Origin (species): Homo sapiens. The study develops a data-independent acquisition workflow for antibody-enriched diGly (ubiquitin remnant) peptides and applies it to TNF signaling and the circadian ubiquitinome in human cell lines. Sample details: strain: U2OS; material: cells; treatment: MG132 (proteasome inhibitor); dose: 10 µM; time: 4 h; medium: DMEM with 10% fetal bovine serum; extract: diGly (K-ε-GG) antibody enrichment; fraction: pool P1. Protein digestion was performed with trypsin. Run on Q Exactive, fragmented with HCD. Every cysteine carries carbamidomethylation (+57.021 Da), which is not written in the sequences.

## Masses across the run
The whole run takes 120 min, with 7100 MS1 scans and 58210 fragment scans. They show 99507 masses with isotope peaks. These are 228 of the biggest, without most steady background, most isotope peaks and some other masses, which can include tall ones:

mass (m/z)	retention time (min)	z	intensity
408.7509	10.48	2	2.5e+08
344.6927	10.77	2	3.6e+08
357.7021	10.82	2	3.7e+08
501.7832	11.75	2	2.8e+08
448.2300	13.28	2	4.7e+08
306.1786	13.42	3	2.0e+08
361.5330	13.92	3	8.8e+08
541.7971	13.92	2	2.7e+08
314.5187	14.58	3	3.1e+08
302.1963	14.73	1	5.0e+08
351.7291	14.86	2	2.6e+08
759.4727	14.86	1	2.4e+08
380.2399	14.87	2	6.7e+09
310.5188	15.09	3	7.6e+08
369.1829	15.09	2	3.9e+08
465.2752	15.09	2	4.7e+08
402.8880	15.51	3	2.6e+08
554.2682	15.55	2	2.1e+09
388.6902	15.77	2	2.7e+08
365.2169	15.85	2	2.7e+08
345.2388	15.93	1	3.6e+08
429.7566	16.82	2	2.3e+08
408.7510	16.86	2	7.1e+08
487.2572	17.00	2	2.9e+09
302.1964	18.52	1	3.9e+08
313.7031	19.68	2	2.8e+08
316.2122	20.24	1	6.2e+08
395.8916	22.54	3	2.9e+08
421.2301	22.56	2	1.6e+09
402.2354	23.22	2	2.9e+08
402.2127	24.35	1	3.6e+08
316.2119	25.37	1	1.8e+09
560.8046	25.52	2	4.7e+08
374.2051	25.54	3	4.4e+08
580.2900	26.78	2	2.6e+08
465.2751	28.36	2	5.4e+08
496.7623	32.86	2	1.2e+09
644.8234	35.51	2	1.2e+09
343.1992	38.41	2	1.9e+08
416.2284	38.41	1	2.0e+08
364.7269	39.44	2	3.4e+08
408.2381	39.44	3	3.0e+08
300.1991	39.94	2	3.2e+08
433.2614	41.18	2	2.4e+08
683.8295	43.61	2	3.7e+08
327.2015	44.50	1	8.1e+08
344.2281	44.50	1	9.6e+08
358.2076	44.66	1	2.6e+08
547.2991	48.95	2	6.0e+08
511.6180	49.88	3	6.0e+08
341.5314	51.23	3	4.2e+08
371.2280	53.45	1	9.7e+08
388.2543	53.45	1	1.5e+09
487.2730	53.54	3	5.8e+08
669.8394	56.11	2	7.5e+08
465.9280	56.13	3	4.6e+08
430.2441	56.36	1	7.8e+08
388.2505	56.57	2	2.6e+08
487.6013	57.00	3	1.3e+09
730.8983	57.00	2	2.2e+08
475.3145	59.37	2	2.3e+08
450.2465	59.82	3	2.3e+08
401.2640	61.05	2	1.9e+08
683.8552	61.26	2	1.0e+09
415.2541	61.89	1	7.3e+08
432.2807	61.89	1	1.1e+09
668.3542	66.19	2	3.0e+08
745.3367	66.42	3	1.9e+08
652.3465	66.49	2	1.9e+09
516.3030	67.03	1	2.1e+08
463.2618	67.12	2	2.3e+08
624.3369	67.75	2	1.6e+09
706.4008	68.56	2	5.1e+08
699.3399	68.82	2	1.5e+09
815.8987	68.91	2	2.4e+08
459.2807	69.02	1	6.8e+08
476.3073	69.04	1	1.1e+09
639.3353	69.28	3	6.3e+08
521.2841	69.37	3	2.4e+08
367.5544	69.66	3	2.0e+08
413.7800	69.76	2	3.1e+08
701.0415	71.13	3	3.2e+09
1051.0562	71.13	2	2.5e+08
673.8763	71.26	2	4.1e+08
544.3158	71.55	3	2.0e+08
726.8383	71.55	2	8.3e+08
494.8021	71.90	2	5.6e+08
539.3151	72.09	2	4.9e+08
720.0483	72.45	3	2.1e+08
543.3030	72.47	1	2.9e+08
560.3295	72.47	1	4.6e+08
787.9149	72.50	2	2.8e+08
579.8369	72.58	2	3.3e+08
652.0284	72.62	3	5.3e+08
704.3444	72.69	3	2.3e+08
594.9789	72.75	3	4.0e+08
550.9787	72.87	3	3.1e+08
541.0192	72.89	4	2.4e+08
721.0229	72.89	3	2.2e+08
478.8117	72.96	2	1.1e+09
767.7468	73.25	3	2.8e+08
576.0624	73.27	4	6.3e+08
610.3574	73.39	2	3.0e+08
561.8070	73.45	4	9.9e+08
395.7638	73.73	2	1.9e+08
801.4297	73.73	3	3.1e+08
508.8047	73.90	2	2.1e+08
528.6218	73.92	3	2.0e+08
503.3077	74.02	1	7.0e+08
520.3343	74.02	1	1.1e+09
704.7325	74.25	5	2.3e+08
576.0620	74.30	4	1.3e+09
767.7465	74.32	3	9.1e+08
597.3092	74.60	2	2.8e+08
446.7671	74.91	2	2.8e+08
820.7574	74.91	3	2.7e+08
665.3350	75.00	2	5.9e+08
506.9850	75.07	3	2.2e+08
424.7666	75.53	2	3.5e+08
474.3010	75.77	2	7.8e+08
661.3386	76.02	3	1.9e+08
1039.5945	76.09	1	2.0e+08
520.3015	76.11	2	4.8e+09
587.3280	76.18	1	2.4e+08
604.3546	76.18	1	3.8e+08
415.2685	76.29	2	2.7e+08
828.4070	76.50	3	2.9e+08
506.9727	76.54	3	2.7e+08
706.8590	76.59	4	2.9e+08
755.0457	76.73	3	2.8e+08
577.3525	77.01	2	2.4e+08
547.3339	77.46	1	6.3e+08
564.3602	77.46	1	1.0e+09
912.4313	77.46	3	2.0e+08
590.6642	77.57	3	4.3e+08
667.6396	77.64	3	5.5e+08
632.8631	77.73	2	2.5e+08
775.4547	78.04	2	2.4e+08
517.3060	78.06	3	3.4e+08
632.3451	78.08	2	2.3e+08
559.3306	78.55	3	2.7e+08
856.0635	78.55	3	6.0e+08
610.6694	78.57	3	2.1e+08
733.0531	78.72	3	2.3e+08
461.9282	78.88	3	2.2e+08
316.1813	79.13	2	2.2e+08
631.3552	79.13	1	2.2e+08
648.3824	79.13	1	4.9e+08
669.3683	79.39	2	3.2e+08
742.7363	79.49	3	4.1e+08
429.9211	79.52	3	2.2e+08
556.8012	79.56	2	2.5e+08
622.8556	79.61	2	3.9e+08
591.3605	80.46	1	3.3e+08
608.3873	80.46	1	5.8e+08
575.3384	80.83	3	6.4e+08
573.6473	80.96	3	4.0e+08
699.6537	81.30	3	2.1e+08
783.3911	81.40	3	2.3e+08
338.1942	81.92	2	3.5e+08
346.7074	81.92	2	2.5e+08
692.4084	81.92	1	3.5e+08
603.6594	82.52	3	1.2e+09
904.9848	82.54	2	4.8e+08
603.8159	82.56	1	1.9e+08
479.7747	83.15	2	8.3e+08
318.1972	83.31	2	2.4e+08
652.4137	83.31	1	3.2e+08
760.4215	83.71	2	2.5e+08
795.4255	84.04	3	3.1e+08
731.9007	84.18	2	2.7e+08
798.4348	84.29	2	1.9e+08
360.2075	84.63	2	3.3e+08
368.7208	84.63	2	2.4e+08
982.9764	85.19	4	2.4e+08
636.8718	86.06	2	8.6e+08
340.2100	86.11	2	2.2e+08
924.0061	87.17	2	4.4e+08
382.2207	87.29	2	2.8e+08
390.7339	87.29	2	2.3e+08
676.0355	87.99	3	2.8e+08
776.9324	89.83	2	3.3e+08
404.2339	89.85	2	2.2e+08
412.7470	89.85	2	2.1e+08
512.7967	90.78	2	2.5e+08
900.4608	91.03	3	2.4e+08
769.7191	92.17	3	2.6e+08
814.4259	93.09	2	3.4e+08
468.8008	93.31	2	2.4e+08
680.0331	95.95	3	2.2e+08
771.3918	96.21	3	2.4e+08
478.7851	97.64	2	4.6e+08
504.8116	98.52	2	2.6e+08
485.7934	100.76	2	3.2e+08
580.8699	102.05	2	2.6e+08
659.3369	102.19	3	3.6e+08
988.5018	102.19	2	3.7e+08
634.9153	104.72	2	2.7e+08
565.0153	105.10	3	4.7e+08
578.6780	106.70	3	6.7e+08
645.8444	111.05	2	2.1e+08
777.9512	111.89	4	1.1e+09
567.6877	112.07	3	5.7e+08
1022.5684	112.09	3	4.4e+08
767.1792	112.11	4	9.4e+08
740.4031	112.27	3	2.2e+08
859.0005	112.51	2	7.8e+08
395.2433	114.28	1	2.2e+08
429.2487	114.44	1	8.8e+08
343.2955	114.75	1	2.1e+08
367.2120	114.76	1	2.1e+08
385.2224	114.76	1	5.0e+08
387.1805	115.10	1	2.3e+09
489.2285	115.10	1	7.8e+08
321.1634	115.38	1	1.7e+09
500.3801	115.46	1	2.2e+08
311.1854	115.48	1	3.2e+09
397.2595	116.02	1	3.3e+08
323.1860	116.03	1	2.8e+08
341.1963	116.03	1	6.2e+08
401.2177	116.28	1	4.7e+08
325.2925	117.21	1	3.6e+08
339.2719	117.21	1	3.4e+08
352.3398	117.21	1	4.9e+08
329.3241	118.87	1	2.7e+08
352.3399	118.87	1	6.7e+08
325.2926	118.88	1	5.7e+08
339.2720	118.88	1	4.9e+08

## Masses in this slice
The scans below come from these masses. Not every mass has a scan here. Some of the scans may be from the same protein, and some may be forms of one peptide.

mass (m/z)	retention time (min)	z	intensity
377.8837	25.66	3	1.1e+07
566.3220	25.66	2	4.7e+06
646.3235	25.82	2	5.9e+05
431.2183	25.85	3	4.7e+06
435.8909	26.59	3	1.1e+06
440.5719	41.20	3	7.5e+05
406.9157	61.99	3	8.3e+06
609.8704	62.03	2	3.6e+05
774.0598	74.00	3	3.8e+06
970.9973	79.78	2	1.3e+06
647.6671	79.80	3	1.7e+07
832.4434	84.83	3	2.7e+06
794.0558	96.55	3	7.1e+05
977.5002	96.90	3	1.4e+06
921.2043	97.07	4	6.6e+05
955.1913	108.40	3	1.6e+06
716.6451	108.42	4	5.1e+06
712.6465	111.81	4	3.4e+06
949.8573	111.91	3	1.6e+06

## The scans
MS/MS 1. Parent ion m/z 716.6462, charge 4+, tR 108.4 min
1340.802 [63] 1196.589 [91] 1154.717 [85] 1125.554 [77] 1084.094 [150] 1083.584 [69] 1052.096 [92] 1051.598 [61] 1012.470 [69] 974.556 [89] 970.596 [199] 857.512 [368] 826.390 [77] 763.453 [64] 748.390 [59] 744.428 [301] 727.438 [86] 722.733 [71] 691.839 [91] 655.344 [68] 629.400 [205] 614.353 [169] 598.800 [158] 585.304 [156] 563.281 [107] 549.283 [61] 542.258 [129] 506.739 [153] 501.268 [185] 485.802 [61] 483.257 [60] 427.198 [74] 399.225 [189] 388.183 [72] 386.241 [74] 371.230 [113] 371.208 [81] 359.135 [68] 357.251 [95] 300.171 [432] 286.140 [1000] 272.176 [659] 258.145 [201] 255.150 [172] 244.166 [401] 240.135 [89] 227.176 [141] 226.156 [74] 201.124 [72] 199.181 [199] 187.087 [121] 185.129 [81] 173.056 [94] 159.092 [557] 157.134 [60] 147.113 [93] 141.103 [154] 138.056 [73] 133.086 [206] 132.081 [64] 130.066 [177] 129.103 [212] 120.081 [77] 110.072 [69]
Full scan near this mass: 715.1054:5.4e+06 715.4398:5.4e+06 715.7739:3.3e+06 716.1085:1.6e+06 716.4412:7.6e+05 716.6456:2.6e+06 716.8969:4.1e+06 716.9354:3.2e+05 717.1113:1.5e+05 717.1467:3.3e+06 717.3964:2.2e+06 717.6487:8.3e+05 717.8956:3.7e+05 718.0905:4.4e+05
Peaks accounted for: b3 (286.140); internal-LW-CO (272.176); immonium W (159.092); internal-LW (300.171); y2 (244.166); y8 (857.512); y7 (744.428); y1-H2O (129.103); y6 (629.400); a3 (258.145); internal-IL-CO (199.181); y9 (970.596); b4 (399.225); b5 (585.304); y20++ M+1 (1084.094); internal-IL (227.176); a4 (371.230); y3 (357.251); b2 (173.056); y1 (147.113); y20-CH4SO++ M+1 (1052.096); y18++ (974.556); y13++ (727.438); y11 (1154.717); internal-IA (185.129); internal-WIA (371.208); y2-H2O (226.156); internal-SGKL (386.241); internal-DSGK (388.183); y20+++ (722.733); immonium H (110.072); y20++ (1083.584); y12 (1340.802); y9++ (485.802); y20-CH4SO++ (1051.598); internal-IA-CO (157.134)
Match: GDILWIAM[+15.9949]AGTHQIWALLLDSGKLPK (confidence 0.99)
Protein: NHL repeat-containing protein 2 (NHLRC2, Q8NBF2)

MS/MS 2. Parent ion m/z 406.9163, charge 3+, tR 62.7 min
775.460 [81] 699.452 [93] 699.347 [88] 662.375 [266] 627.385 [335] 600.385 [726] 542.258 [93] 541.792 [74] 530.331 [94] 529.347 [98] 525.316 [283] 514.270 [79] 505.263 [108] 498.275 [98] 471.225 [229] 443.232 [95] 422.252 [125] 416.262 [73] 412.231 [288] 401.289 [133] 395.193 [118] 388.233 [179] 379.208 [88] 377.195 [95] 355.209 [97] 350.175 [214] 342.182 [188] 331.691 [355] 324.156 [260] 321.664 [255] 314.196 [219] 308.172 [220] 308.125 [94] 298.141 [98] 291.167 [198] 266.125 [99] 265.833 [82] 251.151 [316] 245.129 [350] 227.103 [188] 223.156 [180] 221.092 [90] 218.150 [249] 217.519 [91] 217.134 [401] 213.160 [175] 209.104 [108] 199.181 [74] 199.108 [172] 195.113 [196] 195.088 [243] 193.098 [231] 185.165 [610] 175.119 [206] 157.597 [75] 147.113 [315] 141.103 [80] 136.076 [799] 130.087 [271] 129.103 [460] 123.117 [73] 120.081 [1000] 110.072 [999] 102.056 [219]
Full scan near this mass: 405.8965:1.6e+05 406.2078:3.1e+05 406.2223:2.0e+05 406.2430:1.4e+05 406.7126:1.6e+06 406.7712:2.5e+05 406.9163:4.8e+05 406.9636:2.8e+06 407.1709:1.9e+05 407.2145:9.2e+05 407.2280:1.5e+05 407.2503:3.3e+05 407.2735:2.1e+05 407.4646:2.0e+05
Peaks accounted for: immonium H (110.072); y5 (627.385); immonium E (102.056); y5++ (314.196); y1 (175.119); y3 (401.289); y4 (530.331)
Match: K[+114.0429]VHLPELLR (confidence 0.90)
Protein: Kelch-like protein 25 (KLHL25, Q9H0H3)
Further peaks fit a co-eluting peptide: FPPEASGYLHIGHAK/4 at m/z 406.71, with y1 (147.113); y2 (218.150); b2 (245.129); b3 (342.182); y3 (355.209); y4 (412.231); b4 (471.225); y5 (525.316); y6 (662.375); y7 (775.460)

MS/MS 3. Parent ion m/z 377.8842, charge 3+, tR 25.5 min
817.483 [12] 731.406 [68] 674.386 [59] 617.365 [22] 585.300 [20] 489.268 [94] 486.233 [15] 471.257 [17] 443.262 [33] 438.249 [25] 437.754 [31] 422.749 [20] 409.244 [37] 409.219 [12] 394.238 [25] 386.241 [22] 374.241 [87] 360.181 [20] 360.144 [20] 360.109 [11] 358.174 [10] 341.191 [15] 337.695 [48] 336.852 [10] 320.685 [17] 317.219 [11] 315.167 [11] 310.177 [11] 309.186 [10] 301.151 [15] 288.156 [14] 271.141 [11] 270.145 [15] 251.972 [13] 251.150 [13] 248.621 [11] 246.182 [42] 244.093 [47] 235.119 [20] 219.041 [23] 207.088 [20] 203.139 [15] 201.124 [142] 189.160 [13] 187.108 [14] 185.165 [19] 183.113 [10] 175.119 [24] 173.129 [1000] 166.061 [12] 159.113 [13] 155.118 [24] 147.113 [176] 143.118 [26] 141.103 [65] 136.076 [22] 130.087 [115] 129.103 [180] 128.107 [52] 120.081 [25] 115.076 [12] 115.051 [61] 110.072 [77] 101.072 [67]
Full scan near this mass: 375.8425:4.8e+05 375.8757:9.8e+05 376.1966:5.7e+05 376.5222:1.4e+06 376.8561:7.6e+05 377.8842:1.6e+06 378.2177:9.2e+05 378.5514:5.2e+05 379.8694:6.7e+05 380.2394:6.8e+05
Peaks accounted for: a2 (173.129); y1-H2O (129.103); y1 (147.113); b2 (201.124); y1-NH3 (130.087); y5 (489.268); y4 (374.241); y6 (731.406); internal-DGA (244.093); y2 (246.182); internal-SLK[+114.0429] (443.262); y7++ (422.749); y5-H2O (471.257); b3-H2O (270.145); internal-K[+114.0429]DGA (486.233); internal-VS (187.108); b3 (288.156); y3++ (159.113); y3 (317.219); internal-K[+114.0429]D (358.174); b2-H2O (183.113)
Match: TVSLK[+114.0429]DGAVK (confidence 0.99)
Protein: NHL repeat-containing protein 2 (NHLRC2, Q8NBF2)

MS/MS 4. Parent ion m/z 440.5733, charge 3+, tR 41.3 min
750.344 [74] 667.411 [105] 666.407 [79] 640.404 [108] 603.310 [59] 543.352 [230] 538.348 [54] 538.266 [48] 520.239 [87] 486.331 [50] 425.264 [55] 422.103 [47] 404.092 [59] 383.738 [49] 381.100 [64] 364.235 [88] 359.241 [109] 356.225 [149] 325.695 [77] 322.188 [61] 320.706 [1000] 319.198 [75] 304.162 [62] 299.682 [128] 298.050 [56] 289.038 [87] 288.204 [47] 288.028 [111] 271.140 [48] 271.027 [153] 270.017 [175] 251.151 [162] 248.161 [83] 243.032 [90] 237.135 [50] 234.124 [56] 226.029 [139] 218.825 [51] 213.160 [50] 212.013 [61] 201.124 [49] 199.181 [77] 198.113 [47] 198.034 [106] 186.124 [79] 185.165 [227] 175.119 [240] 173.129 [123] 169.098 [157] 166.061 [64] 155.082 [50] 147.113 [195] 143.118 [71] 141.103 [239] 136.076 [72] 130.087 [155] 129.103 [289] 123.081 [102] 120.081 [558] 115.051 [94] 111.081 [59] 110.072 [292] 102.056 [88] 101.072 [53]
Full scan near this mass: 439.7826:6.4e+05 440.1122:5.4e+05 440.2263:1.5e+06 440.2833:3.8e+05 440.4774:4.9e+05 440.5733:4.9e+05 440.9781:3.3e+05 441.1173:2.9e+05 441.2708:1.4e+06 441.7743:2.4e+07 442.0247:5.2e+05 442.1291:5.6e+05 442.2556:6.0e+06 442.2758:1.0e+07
Peaks accounted for: y1 (175.119); y3 (359.241); immonium E (102.056); y6 (750.344); y5 (603.310); y2 (288.204)
Match: TK[+114.0429]LIM[+15.9949]DEALR (confidence 0.90)
Protein: Kelch-like protein 25 (KLHL25, Q9H0H3)

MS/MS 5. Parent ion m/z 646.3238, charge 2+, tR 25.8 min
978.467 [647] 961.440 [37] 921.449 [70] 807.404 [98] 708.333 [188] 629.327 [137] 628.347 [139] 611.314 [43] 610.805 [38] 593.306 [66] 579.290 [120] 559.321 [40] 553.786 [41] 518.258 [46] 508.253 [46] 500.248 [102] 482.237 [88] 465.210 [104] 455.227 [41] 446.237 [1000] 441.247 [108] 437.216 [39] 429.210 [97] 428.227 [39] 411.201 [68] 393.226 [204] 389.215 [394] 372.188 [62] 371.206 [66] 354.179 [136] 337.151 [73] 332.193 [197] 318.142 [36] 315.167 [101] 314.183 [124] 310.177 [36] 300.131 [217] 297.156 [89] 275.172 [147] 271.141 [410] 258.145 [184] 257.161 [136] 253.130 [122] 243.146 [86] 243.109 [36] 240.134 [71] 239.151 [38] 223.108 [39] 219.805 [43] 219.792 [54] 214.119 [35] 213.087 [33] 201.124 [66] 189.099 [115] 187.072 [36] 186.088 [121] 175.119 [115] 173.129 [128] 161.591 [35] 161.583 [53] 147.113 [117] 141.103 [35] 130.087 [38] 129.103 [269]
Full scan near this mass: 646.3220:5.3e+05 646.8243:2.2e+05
Peaks accounted for: y9 (978.467); internal-GNV (271.141); y3 (393.226); y6 (708.333); b3-NH3 (354.179); b2 (314.183); y5 (579.290); y1 (175.119); y7 (807.404); b2-NH3 (297.156); y8 (921.449); b3 (371.206); y4 (508.253); y10++ (610.805); y9-NH3 (961.440)
Match: AK[+114.0429]GNVEADAFR (confidence 0.99)
Protein: F-box only protein 22 (FBXO22, Q8NEZ5)

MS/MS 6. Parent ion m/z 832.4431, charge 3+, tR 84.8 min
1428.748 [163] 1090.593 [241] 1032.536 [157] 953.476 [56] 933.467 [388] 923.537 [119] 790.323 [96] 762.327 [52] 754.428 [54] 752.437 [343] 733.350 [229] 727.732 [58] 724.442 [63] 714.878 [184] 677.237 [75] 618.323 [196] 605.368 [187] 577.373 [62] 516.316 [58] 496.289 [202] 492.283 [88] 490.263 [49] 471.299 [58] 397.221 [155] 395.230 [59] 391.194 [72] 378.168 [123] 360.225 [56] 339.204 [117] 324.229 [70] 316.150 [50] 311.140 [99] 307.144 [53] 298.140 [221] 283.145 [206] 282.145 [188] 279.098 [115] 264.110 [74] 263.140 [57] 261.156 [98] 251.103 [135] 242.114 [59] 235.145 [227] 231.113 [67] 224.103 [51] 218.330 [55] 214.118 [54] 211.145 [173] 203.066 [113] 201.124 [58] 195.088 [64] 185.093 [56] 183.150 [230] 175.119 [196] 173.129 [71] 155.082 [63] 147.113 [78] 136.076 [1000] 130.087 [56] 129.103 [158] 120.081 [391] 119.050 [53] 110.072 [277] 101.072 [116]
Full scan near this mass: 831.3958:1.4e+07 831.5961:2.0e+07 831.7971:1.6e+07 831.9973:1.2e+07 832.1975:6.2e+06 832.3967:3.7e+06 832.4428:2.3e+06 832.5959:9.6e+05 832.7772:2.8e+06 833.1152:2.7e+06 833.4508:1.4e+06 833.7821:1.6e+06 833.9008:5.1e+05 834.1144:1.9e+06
Peaks accounted for: immonium F (120.081); y8 (933.467); y19++ (1090.593); y6 (733.350); b3-H2O (298.140); internal-PGK[+114.0429]V (496.289); y5 (618.323); y1 (175.119); internal-PPS (282.145); internal-PPSPLL (605.368); y12++ (714.878); y12 (1428.748); y9 (1032.536); internal-PGK[+114.0429] (397.221); immonium Q (101.072); b2 (203.066); internal-PPSPL (492.283); y3 (391.194); internal-PLL (324.229); internal-SLPP (395.230); internal-PLLF (471.299); b3 (316.150); y4 (490.263)
Match: DSLPPSPLLFPGK[+114.0429]VTVDQVTDR (confidence 0.90)
Protein: NHL repeat-containing protein 2 (NHLRC2, Q8NBF2)

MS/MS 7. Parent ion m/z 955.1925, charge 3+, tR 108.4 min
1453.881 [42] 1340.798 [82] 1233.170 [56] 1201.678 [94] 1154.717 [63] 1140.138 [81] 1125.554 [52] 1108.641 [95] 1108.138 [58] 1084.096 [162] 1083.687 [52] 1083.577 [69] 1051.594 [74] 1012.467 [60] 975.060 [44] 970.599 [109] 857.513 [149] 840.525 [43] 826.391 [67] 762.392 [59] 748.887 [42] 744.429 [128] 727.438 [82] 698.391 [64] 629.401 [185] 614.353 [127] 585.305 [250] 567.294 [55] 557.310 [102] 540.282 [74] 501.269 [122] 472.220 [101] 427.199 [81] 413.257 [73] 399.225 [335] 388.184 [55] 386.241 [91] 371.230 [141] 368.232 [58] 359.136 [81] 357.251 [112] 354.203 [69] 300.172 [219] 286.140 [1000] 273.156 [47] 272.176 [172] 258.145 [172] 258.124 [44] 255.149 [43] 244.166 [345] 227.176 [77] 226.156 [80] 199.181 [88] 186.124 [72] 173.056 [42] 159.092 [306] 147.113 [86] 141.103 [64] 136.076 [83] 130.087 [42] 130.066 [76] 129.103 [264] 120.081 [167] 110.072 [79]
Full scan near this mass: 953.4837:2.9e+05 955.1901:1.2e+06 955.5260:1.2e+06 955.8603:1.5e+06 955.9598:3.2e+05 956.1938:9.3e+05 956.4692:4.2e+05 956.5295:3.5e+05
Same neutral mass as scan 1, in a different charge state and at about the same time. The peaks in common include that scan's y2, y3, y6, y7, y8, y9, y11 and y12.
Peaks accounted for: b3 (286.140); y2 (244.166); b4 (399.225); immonium W (159.092); y1-H2O (129.103); b5 (585.305); internal-LW (300.172); y6 (629.401); internal-LW-CO (272.176); a3 (258.145); y8 (857.513); a4 (371.230); y7 (744.429); y3 (357.251); y9 (970.599); a5 (557.310); y21-CH4SO++ M+1 (1108.641); internal-SGKL (386.241); internal-IL-CO (199.181); y1 (147.113); y12 (1340.798); y21++ (1140.138); y2-H2O (226.156); immonium H (110.072); internal-IL (227.176); internal-ILW (413.257); internal-GK (186.124); b6 (698.391); y11 (1154.717); b14++ (762.392); y21-CH4SO++ (1108.138); y22++ (1233.170); b5-H2O (567.294); internal-DSGK (388.184); y10 (1083.687); internal-SGK (273.156); internal-WA (258.124); y13 (1453.881); y1-NH3 (130.087); b2 (173.056)
Match: GDILWIAM[+15.9949]AGTHQIWALLLDSGKLPK (confidence 0.99)
Protein: NHL repeat-containing protein 2 (NHLRC2, Q8NBF2)

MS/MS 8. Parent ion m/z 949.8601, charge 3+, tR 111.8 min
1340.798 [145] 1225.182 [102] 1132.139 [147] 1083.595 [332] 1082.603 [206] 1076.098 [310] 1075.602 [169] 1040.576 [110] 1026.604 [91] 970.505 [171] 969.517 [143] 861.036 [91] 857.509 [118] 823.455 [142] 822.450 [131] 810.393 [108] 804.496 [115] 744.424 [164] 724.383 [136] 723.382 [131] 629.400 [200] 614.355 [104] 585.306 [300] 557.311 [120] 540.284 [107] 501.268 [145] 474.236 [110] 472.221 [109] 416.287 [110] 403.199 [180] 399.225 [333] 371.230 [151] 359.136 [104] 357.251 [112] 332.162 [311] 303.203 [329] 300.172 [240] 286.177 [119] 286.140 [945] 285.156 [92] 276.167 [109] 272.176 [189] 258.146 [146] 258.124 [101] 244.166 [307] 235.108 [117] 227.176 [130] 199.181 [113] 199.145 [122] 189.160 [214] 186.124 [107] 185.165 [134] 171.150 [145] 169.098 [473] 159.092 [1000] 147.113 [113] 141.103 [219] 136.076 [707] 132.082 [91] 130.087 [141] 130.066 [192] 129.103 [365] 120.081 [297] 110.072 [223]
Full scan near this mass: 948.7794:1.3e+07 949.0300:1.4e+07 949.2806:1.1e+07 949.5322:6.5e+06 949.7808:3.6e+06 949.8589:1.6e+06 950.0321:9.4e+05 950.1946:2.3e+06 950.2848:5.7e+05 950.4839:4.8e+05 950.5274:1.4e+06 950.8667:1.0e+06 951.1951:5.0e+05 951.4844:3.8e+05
Compared with scan 7, this peptide measures about 16.00 Da lighter. The peaks in common include scan 7's b5, y1, y2, y3, y6, y7, y8 and y12. Moved by the same mass, divided by the ion's charge: scan 7's y21++ to 1132.139, y22++ to 1225.182.
Peaks accounted for: immonium W (159.092); b3 (286.140); y1-H2O (129.103); b4 (399.225); y20++ M+1 (1076.098); y2 (244.166); b5 (585.306); immonium H (110.072); y6 (629.400); y20++ (1075.602); y7 (744.424); a4 (371.230); y21++ (1132.139); a3 (258.146); y12 (1340.798); y1-NH3 (130.087); a5 (557.311); y8 (857.509); y1 (147.113); y3 (357.251); y22++ (1225.182)
Match: GDILWIAMAGTHQIWALLLDSGKLPK (confidence 0.90)
Protein: NHL repeat-containing protein 2 (NHLRC2, Q8NBF2)

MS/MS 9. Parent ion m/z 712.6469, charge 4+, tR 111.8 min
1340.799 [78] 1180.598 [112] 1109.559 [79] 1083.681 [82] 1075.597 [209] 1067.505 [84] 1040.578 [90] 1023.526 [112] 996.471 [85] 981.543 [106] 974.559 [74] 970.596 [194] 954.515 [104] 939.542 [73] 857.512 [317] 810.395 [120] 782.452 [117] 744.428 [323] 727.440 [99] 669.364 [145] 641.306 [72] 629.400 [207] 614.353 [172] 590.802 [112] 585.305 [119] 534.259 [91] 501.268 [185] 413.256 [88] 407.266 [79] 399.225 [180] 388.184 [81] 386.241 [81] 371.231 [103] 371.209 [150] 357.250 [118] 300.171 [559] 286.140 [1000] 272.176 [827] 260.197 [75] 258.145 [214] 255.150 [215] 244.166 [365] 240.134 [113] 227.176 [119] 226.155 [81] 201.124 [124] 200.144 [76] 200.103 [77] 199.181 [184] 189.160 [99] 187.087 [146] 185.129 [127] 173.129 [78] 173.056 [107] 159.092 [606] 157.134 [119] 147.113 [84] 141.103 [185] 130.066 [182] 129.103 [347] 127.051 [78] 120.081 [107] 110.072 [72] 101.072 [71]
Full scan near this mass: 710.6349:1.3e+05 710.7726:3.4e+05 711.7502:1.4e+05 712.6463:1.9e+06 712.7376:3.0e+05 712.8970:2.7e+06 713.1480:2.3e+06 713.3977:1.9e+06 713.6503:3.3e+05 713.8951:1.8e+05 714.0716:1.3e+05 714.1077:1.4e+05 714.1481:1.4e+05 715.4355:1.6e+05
The same neutral mass as scan 8, in a different charge state and at about the same time. The peaks in common include that scan's y1, y2, y3, y6, y7, y8, y12 and y20++.
Peaks accounted for: b3 (286.140); internal-LW-CO (272.176); immonium W (159.092); internal-LW (300.171); y2 (244.166); y1-H2O (129.103); y7 (744.428); y8 (857.512); a3 (258.145); y20++ (1075.597); y6 (629.400); y9 (970.596); internal-IL-CO (199.181); b4 (399.225); internal-WIA (371.209); internal-IA (185.129); internal-IA-CO (157.134); internal-IL (227.176); b5 (585.305); y3 (357.250); b2 (173.056); a4 (371.231); y13++ (727.440); internal-ILW (413.256); y1 (147.113); y10 (1083.681); y2-H2O (226.155); internal-DSGK (388.184); internal-SGKL (386.241); y12 (1340.799); y18++ (974.559); immonium H (110.072); immonium Q (101.072)
Match: GDILWIAMAGTHQIWALLLDSGKLPK (confidence 0.99)
Protein: NHL repeat-containing protein 2 (NHLRC2, Q8NBF2)

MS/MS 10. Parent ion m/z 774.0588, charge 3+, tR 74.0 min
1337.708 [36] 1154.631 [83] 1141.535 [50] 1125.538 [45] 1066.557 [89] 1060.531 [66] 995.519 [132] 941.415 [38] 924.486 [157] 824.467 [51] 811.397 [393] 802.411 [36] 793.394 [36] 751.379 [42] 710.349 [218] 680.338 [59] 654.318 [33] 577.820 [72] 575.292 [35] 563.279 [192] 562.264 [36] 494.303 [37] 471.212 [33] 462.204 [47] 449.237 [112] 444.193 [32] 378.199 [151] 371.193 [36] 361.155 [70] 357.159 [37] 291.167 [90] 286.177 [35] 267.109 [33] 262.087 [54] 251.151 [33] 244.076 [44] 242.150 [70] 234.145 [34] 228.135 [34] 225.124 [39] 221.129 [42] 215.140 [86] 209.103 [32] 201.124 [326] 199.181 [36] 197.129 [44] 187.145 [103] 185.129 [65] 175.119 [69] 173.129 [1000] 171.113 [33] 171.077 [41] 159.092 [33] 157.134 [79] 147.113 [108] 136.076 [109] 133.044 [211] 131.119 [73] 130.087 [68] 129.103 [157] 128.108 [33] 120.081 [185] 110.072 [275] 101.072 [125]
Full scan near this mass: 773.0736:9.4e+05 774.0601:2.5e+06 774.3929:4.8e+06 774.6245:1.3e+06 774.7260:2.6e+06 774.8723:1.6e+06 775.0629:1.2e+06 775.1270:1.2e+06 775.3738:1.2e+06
Peaks accounted for: a2 (173.129); y8 (811.397); b2 (201.124); immonium H (110.072); y7 (710.349); immonium C(cam) (133.044); y6 (563.279); immonium F (120.081); y1-H2O (129.103); y9 (924.486); y4 (378.199); y10 (995.519); y5 (449.237); y1 (147.113); internal-TI-CO (187.145); y3 (291.167); y11 (1066.557); internal-TI (215.140); internal-IA-CO (157.134); b3 (361.155); y1-NH3 (130.087); y21++ (1060.531); internal-IA (185.129); internal-CT (262.087); b11 (1141.535); b4 (462.204); internal-CT-H2O (244.076); internal-TI-H2O (197.129); y5++ (225.124); y8-H2O (793.394); y14 (1337.708); y16++ (802.411); b11-H2O++ (562.264); internal-TIA (286.177); b5 (575.292); y2 (234.145); internal-HE (267.109); b4-H2O (444.193); internal-AH (209.103)
Match: TVCTIAAHEGTLAAITFNASGSK (confidence 0.99)
Protein: WD repeat domain phosphoinositide-interacting protein 1 (WIPI1, Q5MNZ9)

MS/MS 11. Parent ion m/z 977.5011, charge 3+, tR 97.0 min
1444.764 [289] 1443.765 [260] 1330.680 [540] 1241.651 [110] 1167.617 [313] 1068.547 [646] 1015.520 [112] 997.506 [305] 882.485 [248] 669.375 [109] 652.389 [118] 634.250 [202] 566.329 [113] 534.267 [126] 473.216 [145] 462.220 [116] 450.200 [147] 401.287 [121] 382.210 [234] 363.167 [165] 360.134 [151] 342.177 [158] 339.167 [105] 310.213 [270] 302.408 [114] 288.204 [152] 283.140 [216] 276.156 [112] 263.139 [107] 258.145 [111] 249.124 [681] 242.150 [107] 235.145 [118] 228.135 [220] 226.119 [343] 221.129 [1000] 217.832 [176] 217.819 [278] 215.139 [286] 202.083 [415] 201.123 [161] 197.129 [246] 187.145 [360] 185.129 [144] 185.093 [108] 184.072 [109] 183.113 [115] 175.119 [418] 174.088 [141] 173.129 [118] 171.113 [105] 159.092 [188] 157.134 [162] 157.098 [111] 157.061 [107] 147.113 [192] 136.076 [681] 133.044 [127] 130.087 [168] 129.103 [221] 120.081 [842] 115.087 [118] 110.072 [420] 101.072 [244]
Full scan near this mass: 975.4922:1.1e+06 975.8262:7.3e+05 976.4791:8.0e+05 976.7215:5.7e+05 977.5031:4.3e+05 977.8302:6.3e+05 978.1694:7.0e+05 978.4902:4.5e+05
Peaks accounted for: a2 (221.129); immonium F (120.081); immonium Y (136.076); b2 (249.124); y9 (1068.547); y11 (1330.680); immonium H (110.072); y1 (175.119); internal-NS (202.083); internal-PQ (226.119); y10 (1167.617); y8 (997.506); y12 M+1 (1444.764); y12 (1443.765); y7 (882.485); immonium Q (101.072); y6-H2O++ (382.210); internal-GV-CO (129.103); internal-NI (228.135); internal-PQG (283.140); b3 (363.167); internal-AI-CO (157.134); internal-NNI (342.177); y2 (288.204); internal-MNN (360.134); b4 (450.200); internal-IMNN (473.216); internal-AI (185.129); internal-NS-CO (174.088); y3 (401.287); internal-YV-CO (235.145); y5 (652.389); internal-PQGVAI (566.329); b10 (1015.520); internal-GV (157.098); internal-NS-H2O (184.072); internal-SP (185.093); internal-YV (263.139); internal-VA (171.113)
Match: TFNSPQGVAIMNNIIYVADTENHLIR (confidence 0.99)
Protein: NHL repeat-containing protein 2 (NHLRC2, Q8NBF2)

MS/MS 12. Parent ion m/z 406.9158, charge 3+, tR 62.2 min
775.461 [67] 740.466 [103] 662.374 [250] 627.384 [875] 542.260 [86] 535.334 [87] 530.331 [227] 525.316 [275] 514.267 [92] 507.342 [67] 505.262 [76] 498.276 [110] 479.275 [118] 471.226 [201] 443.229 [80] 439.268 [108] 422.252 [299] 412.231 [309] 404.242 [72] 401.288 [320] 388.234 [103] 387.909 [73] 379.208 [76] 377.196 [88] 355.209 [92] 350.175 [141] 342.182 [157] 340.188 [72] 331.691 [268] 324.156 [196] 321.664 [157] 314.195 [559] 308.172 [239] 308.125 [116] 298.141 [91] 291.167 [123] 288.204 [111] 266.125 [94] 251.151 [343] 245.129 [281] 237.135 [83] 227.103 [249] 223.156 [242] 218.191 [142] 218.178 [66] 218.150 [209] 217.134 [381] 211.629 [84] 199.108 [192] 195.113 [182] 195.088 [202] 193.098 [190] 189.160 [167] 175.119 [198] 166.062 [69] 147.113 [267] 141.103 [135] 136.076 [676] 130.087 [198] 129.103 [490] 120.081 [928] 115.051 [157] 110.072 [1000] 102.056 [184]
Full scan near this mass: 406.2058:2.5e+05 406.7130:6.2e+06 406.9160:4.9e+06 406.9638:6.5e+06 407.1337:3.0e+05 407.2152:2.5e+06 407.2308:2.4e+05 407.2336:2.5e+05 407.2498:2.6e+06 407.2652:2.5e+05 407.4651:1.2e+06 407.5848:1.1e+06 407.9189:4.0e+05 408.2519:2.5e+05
The same precursor as scan 2. The peaks in common include scan 2's y1, y3, y4, y5 and y5++.
Peaks accounted for: immonium H (110.072); y5 (627.384); y5++ (314.195); y3 (401.288); y4 (530.331); y1 (175.119); immonium E (102.056); b3 (479.275); y2 (288.204); y7++ (439.268); y6 (740.466); internal-LPE (340.188)
Match: K[+114.0429]VHLPELLR (confidence 0.99)
Protein: Kelch-like protein 25 (KLHL25, Q9H0H3)
Further peaks fit a co-eluting peptide: FPPEASGYLHIGHAK/4 at m/z 406.71, with y1 (147.113); y2 (218.150); b2 (245.129); b3 (342.182); y3 (355.209); y4 (412.231); b4 (471.226); y5 (525.316); b5 (542.260); y6 (662.374); y7 (775.461)

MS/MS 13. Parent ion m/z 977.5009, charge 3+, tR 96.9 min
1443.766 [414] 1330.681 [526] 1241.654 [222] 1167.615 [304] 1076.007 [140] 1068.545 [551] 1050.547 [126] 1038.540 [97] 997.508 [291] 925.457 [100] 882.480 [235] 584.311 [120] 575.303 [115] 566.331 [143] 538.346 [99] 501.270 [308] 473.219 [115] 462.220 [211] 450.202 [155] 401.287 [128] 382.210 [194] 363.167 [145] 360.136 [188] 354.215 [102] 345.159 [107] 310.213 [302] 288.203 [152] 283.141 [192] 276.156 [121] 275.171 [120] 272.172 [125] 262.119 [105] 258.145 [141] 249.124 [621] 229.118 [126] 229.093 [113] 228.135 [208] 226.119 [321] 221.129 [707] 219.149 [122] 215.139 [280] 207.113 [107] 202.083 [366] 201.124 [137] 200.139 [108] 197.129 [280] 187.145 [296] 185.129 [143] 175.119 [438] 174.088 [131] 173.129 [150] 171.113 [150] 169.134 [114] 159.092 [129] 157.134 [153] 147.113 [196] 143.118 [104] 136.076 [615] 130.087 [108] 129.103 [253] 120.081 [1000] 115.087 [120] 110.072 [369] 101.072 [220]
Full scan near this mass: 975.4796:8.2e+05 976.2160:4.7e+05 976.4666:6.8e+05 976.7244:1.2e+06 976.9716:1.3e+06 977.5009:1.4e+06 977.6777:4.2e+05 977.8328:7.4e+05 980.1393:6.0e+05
Same precursor as scan 11 and at about the same time. Shared peaks include that scan's y2, y3, y7, y8, y9, y10, y11 and y12.
Peaks accounted for: immonium F (120.081); a2 (221.129); b2 (249.124); immonium Y (136.076); y9 (1068.545); y11 (1330.681); y1 (175.119); y12 (1443.766); immonium H (110.072); internal-NS (202.083); internal-PQ (226.119); y10 (1167.615); y8 (997.508); y7 (882.480); immonium Q (101.072); internal-NI (228.135); internal-PQGV (382.210); internal-PQG (283.141); internal-MNN (360.136); b4 (450.202); internal-AI-CO (157.134); y2 (288.203); internal-VA (171.113); b3 (363.167); internal-PQGVAI (566.331); internal-AI (185.129); internal-NS-CO (174.088); y3 (401.287); y18++ (1050.547); y10++ (584.311); internal-IMNN (473.219); y10-H2O++ (575.303); internal-NN (229.093); internal-NI-CO (200.139); b3-H2O (345.159); internal-FN (262.119); internal-VA-CO (143.118); y4 (538.346)
Match: TFNSPQGVAIMNNIIYVADTENHLIR (confidence 0.99)
Protein: NHL repeat-containing protein 2 (NHLRC2, Q8NBF2)

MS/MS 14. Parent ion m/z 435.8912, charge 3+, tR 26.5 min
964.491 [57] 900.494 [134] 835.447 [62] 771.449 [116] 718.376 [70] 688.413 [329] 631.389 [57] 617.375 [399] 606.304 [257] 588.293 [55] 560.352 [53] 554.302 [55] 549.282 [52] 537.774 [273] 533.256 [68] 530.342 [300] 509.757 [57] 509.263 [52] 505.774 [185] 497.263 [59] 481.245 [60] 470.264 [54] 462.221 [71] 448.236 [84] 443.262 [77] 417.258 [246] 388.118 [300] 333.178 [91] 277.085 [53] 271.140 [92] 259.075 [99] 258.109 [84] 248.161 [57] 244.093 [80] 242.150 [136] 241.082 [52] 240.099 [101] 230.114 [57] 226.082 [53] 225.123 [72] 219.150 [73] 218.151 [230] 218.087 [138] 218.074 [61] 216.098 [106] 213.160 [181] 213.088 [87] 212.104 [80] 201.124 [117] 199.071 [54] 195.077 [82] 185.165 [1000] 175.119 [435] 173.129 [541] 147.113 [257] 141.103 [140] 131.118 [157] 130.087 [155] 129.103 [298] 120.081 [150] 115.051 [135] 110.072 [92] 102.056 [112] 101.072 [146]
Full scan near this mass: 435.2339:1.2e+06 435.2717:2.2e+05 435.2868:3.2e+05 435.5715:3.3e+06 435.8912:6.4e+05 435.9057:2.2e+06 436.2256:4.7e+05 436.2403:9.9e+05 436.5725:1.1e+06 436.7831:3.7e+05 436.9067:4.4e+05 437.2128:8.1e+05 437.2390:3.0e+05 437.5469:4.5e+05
Peaks accounted for: y1 (175.119); y5 (606.304); immonium E (102.056); a2 (216.098); y3 (448.236); b2 (244.093); y5-H2O (588.293); b2-H2O (226.082); y4 (549.282)
Match: NELTK[+114.0429]GTCLR (confidence 0.90)
Protein: NHL repeat-containing protein 2 (NHLRC2, Q8NBF2)

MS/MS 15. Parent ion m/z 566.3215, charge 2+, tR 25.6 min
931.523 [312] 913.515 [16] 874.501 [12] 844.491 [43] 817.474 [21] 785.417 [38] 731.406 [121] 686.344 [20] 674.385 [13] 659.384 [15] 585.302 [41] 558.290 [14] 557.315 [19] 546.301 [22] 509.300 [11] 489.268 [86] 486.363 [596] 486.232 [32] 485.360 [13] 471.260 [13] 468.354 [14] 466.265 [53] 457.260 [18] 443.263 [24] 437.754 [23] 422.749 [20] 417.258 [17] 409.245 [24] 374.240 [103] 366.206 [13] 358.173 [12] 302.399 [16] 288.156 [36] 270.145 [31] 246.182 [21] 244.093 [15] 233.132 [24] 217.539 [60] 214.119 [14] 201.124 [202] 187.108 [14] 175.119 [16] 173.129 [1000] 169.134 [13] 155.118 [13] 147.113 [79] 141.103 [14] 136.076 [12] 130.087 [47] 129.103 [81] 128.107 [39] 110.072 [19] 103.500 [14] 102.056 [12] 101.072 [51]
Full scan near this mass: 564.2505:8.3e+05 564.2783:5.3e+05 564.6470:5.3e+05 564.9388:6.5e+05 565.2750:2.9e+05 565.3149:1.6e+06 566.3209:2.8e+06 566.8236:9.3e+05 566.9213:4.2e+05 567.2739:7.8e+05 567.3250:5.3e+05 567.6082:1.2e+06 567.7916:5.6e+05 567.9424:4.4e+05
Same neutral mass as scan 3, at another charge and at about the same time. Shared peaks include scan 3's b2, b3, y1, y2, y4, y5, y6 and y7++.
Peaks accounted for: a2 (173.129); y8 (931.523); b2 (201.124); y6 (731.406); y4 (374.240); y5 (489.268); y1-H2O (129.103); y1 (147.113); y8++ (466.265); y1-NH3 (130.087); y7 (844.491); b3 (288.156); internal-K[+114.0429]DGA (486.232); b3-H2O (270.145); internal-SLK[+114.0429] (443.263); y2 (246.182); y7++ (422.749); p-H2O++ (557.315); y8-H2O++ (457.260); y8-H2O (913.515); internal-DGA (244.093); internal-VS (187.108); internal-SLK[+114.0429]D (558.290); y5-H2O (471.260); y6++ (366.206); internal-K[+114.0429]D (358.173)
Match: TVSLK[+114.0429]DGAVK (confidence 0.99)
Protein: NHL repeat-containing protein 2 (NHLRC2, Q8NBF2)

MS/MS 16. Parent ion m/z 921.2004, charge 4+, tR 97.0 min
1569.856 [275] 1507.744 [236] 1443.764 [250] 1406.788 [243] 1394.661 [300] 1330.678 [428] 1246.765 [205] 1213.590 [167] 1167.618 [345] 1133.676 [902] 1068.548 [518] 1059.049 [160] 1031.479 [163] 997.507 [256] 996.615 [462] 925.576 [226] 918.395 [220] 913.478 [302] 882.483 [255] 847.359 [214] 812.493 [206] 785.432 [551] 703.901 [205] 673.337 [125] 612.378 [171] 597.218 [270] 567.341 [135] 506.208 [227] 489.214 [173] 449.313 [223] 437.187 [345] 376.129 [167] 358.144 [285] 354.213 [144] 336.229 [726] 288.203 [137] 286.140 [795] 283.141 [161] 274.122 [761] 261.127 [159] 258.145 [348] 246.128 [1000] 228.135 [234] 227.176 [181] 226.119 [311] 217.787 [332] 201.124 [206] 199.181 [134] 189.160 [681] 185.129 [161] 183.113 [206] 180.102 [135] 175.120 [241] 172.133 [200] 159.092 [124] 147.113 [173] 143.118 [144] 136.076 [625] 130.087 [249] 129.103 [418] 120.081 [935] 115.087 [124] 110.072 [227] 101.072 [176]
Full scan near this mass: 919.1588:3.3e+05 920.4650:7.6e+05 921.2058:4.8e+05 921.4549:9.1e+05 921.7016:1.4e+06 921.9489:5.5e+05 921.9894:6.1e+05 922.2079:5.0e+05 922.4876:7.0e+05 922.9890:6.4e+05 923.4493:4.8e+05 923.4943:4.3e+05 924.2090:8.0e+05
Compared with scan 11, this peptide measures about 751.29 Da heavier. Shared peaks include that scan's y1, y2, y7, y8, y9, y10, y11 and y12.
Peaks accounted for: immonium F (120.081); b3 (286.140); immonium Y (136.076); y9 (1068.548); y11 (1330.678); a3 (258.145); y10 (1167.618); y8 (997.507); y7 (882.483); y12 (1443.764); y1 (175.120); internal-GVA (228.135); immonium H (110.072); immonium Q (101.072); internal-IM[+15.9949]NN (489.214); internal-M[+15.9949]NN (376.129); internal-PQG (283.141); y2 (288.203)
Match: DGIFSESTFNSPQGVAIM[+15.9949]NNIIYVADTENHLIR (confidence 0.90)
Protein: NHL repeat-containing protein 2 (NHLRC2, Q8NBF2)

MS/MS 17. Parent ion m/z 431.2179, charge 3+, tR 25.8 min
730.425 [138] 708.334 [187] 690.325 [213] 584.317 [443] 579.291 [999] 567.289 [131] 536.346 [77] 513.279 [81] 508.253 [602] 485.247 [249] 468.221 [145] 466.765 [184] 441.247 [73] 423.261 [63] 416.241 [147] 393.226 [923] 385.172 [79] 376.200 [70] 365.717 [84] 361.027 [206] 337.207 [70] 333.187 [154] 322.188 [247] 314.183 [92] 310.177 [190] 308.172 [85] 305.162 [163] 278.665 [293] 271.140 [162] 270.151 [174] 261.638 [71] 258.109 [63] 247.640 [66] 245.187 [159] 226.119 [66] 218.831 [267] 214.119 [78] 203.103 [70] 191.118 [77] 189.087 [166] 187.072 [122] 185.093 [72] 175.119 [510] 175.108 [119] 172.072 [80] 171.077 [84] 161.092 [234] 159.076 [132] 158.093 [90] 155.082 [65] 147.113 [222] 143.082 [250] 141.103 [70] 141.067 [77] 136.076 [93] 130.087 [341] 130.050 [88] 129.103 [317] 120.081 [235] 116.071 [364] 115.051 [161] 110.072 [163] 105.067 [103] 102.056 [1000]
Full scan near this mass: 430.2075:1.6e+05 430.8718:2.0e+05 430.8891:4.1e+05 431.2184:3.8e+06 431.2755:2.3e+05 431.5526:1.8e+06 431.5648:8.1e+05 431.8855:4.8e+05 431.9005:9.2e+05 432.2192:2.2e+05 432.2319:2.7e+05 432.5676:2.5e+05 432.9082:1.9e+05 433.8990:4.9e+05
The same neutral mass as scan 5, at another charge and at about the same time. Shared peaks include that scan's b2, y1, y3, y4, y5 and y6.
Peaks accounted for: immonium E (102.056); y5 (579.291); y3 (393.226); y4 (508.253); y1 (175.119); b5 (584.317); b4 (485.247); y2 (322.188); immonium F (120.081); y6-H2O (690.325); y6 (708.334); y2-NH3 (305.162); internal-GNV (271.140); b4-NH3 (468.221); internal-AD-CO (159.076); b5-NH3 (567.289); internal-AD (187.072); b2 (314.183); y1-NH3 (158.093); internal-K[+114.0429]GNV (513.279); internal-GN (172.072); internal-NV (214.119); y3-NH3 (376.200); internal-ADA (258.109)
Match: AK[+114.0429]GNVEADAFR (confidence 0.99)
Protein: F-box only protein 22 (FBXO22, Q8NEZ5)

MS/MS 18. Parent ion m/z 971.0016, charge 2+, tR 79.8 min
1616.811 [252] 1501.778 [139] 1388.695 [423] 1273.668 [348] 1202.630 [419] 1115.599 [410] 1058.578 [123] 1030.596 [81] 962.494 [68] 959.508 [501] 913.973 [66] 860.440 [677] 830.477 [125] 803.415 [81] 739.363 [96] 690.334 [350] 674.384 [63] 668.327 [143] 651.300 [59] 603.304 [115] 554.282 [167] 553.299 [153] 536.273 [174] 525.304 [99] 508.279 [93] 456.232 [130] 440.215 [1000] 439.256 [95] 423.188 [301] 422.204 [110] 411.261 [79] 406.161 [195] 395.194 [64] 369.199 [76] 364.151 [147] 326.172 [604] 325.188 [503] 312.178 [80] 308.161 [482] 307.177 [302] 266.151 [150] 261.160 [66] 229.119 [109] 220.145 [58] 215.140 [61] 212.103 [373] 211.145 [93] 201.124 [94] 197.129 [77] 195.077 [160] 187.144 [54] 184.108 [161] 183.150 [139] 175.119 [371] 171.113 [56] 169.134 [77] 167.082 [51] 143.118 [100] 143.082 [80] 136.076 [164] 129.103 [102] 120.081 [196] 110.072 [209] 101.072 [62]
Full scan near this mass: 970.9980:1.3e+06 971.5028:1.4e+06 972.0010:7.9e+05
Peaks accounted for: b4 (440.215); y8 (860.440); internal-PLD (326.172); b3 (325.188); y9 (959.508); b3-NH3 (308.161); y14 (1388.695); y12 (1202.630); y11 (1115.599); b2 (212.103); y1 (175.119); y6 (690.334); y13 (1273.668); b3-H2O (307.177); b4-NH3 (423.188); y16 (1616.811); immonium H (110.072); immonium F (120.081); b5-NH3 (536.273); internal-PLDID (554.282); a2 (184.108); b2-NH3 (195.077); b5 (553.299); b6 (668.327); internal-PL-CO (183.150); y15 (1501.778); y4 (456.232); y10 (1058.578); y5 (603.304); b4-H2O (422.204); internal-LD (229.119); internal-GL-CO (143.118); a5 (525.304); b7 (739.363); internal-PLDI (439.256); internal-LS (201.124); internal-PL (211.145); y7 (803.415); y2 (312.178); y3 (369.199); y18++ (913.973); b6-NH3 (651.300); internal-GL (171.113)
Match: NPLDIDASGVVGLSFSGHR (confidence 0.90)
Protein: F-box only protein 22 (FBXO22, Q8NEZ5)

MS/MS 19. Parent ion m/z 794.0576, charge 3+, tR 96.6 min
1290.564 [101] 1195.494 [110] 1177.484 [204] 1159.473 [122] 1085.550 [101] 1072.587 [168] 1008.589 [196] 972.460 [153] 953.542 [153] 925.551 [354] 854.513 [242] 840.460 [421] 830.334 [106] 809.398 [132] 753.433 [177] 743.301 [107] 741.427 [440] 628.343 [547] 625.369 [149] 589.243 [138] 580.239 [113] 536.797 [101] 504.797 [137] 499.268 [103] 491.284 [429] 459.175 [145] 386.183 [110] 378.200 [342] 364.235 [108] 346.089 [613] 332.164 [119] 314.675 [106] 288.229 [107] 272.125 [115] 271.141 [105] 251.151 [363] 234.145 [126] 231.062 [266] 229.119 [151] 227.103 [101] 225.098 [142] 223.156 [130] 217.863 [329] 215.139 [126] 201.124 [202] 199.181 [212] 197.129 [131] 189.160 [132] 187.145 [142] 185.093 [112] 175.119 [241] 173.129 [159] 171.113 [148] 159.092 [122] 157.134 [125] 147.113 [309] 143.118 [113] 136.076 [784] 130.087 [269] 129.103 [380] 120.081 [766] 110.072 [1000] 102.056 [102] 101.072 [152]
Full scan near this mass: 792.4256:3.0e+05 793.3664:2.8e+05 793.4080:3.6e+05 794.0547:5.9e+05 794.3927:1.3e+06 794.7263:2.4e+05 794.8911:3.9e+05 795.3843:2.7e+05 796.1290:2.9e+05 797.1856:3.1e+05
Peaks accounted for: immonium H (110.072); immonium Y (136.076); immonium F (120.081); b3 (346.089); y6 (628.343); y7 (741.427); y5 (491.284); y1-H2O (129.103); internal-IH (251.151); y9 (925.551); y4 (378.200); y1 (147.113); y1-NH3 (130.087); b2 (231.062); y8 (854.513); b10-H2O (1177.484); internal-DL-CO (201.124); y10-CH4SO (1008.589); y10 (1072.587); internal-DL (229.119); internal-LG (171.113); b4 (459.175); internal-TI-CO (187.145); internal-HS (225.098); b10-H2O++ (589.243); y10-CH4SO++ (504.797); internal-TI-H2O (197.129); internal-IH-CO (223.156); y2 (234.145); internal-TI (215.139); internal-IM[+15.9949]A (332.164); internal-LG-CO (143.118); b10 (1195.494); internal-LIH (364.235); b6 (743.301); b7 (830.334); y6++ (314.675); y10++ (536.797); b11-H2O (1290.564)
Match: DDDLFHSYTTIM[+15.9949]ALIHLGSSK (confidence 0.99)
Protein: F-box only protein 22 (FBXO22, Q8NEZ5)

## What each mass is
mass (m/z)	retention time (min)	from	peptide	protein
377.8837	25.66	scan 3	TVSLK[+114.0429]DGAVK	NHLRC2
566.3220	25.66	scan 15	TVSLK[+114.0429]DGAVK	NHLRC2
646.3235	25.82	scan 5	AK[+114.0429]GNVEADAFR	FBXO22
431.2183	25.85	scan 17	AK[+114.0429]GNVEADAFR	FBXO22
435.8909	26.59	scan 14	NELTK[+114.0429]GTCLR	NHLRC2
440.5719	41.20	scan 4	TK[+114.0429]LIM[+15.9949]DEALR	KLHL25
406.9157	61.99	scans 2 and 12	K[+114.0429]VHLPELLR	KLHL25
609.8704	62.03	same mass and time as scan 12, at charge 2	K[+114.0429]VHLPELLR	KLHL25
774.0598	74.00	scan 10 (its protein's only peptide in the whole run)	TVCTIAAHEGTLAAITFNASGSK	WIPI1 (rests on one peptide)
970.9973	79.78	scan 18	NPLDIDASGVVGLSFSGHR	FBXO22
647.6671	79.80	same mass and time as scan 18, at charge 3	NPLDIDASGVVGLSFSGHR	FBXO22
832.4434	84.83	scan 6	DSLPPSPLLFPGK[+114.0429]VTVDQVTDR	NHLRC2
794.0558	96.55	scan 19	DDDLFHSYTTIM[+15.9949]ALIHLGSSK	FBXO22
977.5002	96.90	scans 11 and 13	TFNSPQGVAIMNNIIYVADTENHLIR	NHLRC2
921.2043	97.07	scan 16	DGIFSESTFNSPQGVAIM[+15.9949]NNIIYVADTENHLIR	NHLRC2
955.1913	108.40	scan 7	GDILWIAM[+15.9949]AGTHQIWALLLDSGKLPK	NHLRC2
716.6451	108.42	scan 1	GDILWIAM[+15.9949]AGTHQIWALLLDSGKLPK	NHLRC2
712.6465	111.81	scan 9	GDILWIAMAGTHQIWALLLDSGKLPK	NHLRC2
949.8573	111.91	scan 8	GDILWIAMAGTHQIWALLLDSGKLPK	NHLRC2

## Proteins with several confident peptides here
- Scans 1, 3, 6, 7, 8, 9, 11, 13, 14, 15 and 16: 6 peptides of NHL repeat-containing protein 2 (NHLRC2, Q8NBF2). These scans cover residues 216-237, 270-302, 353-378, 380-389 and 438-447 of its 726 residues.
- Scans 2, 4 and 12: 2 peptides of Kelch-like protein 25 (KLHL25, Q9H0H3). These scans cover residues 226-234 and 262-271 of its 589 residues.
- Scans 5, 17, 18 and 19: 3 peptides of F-box only protein 22 (FBXO22, Q8NEZ5). These scans cover residues 266-284, 336-346 and 383-403 of its 403 residues.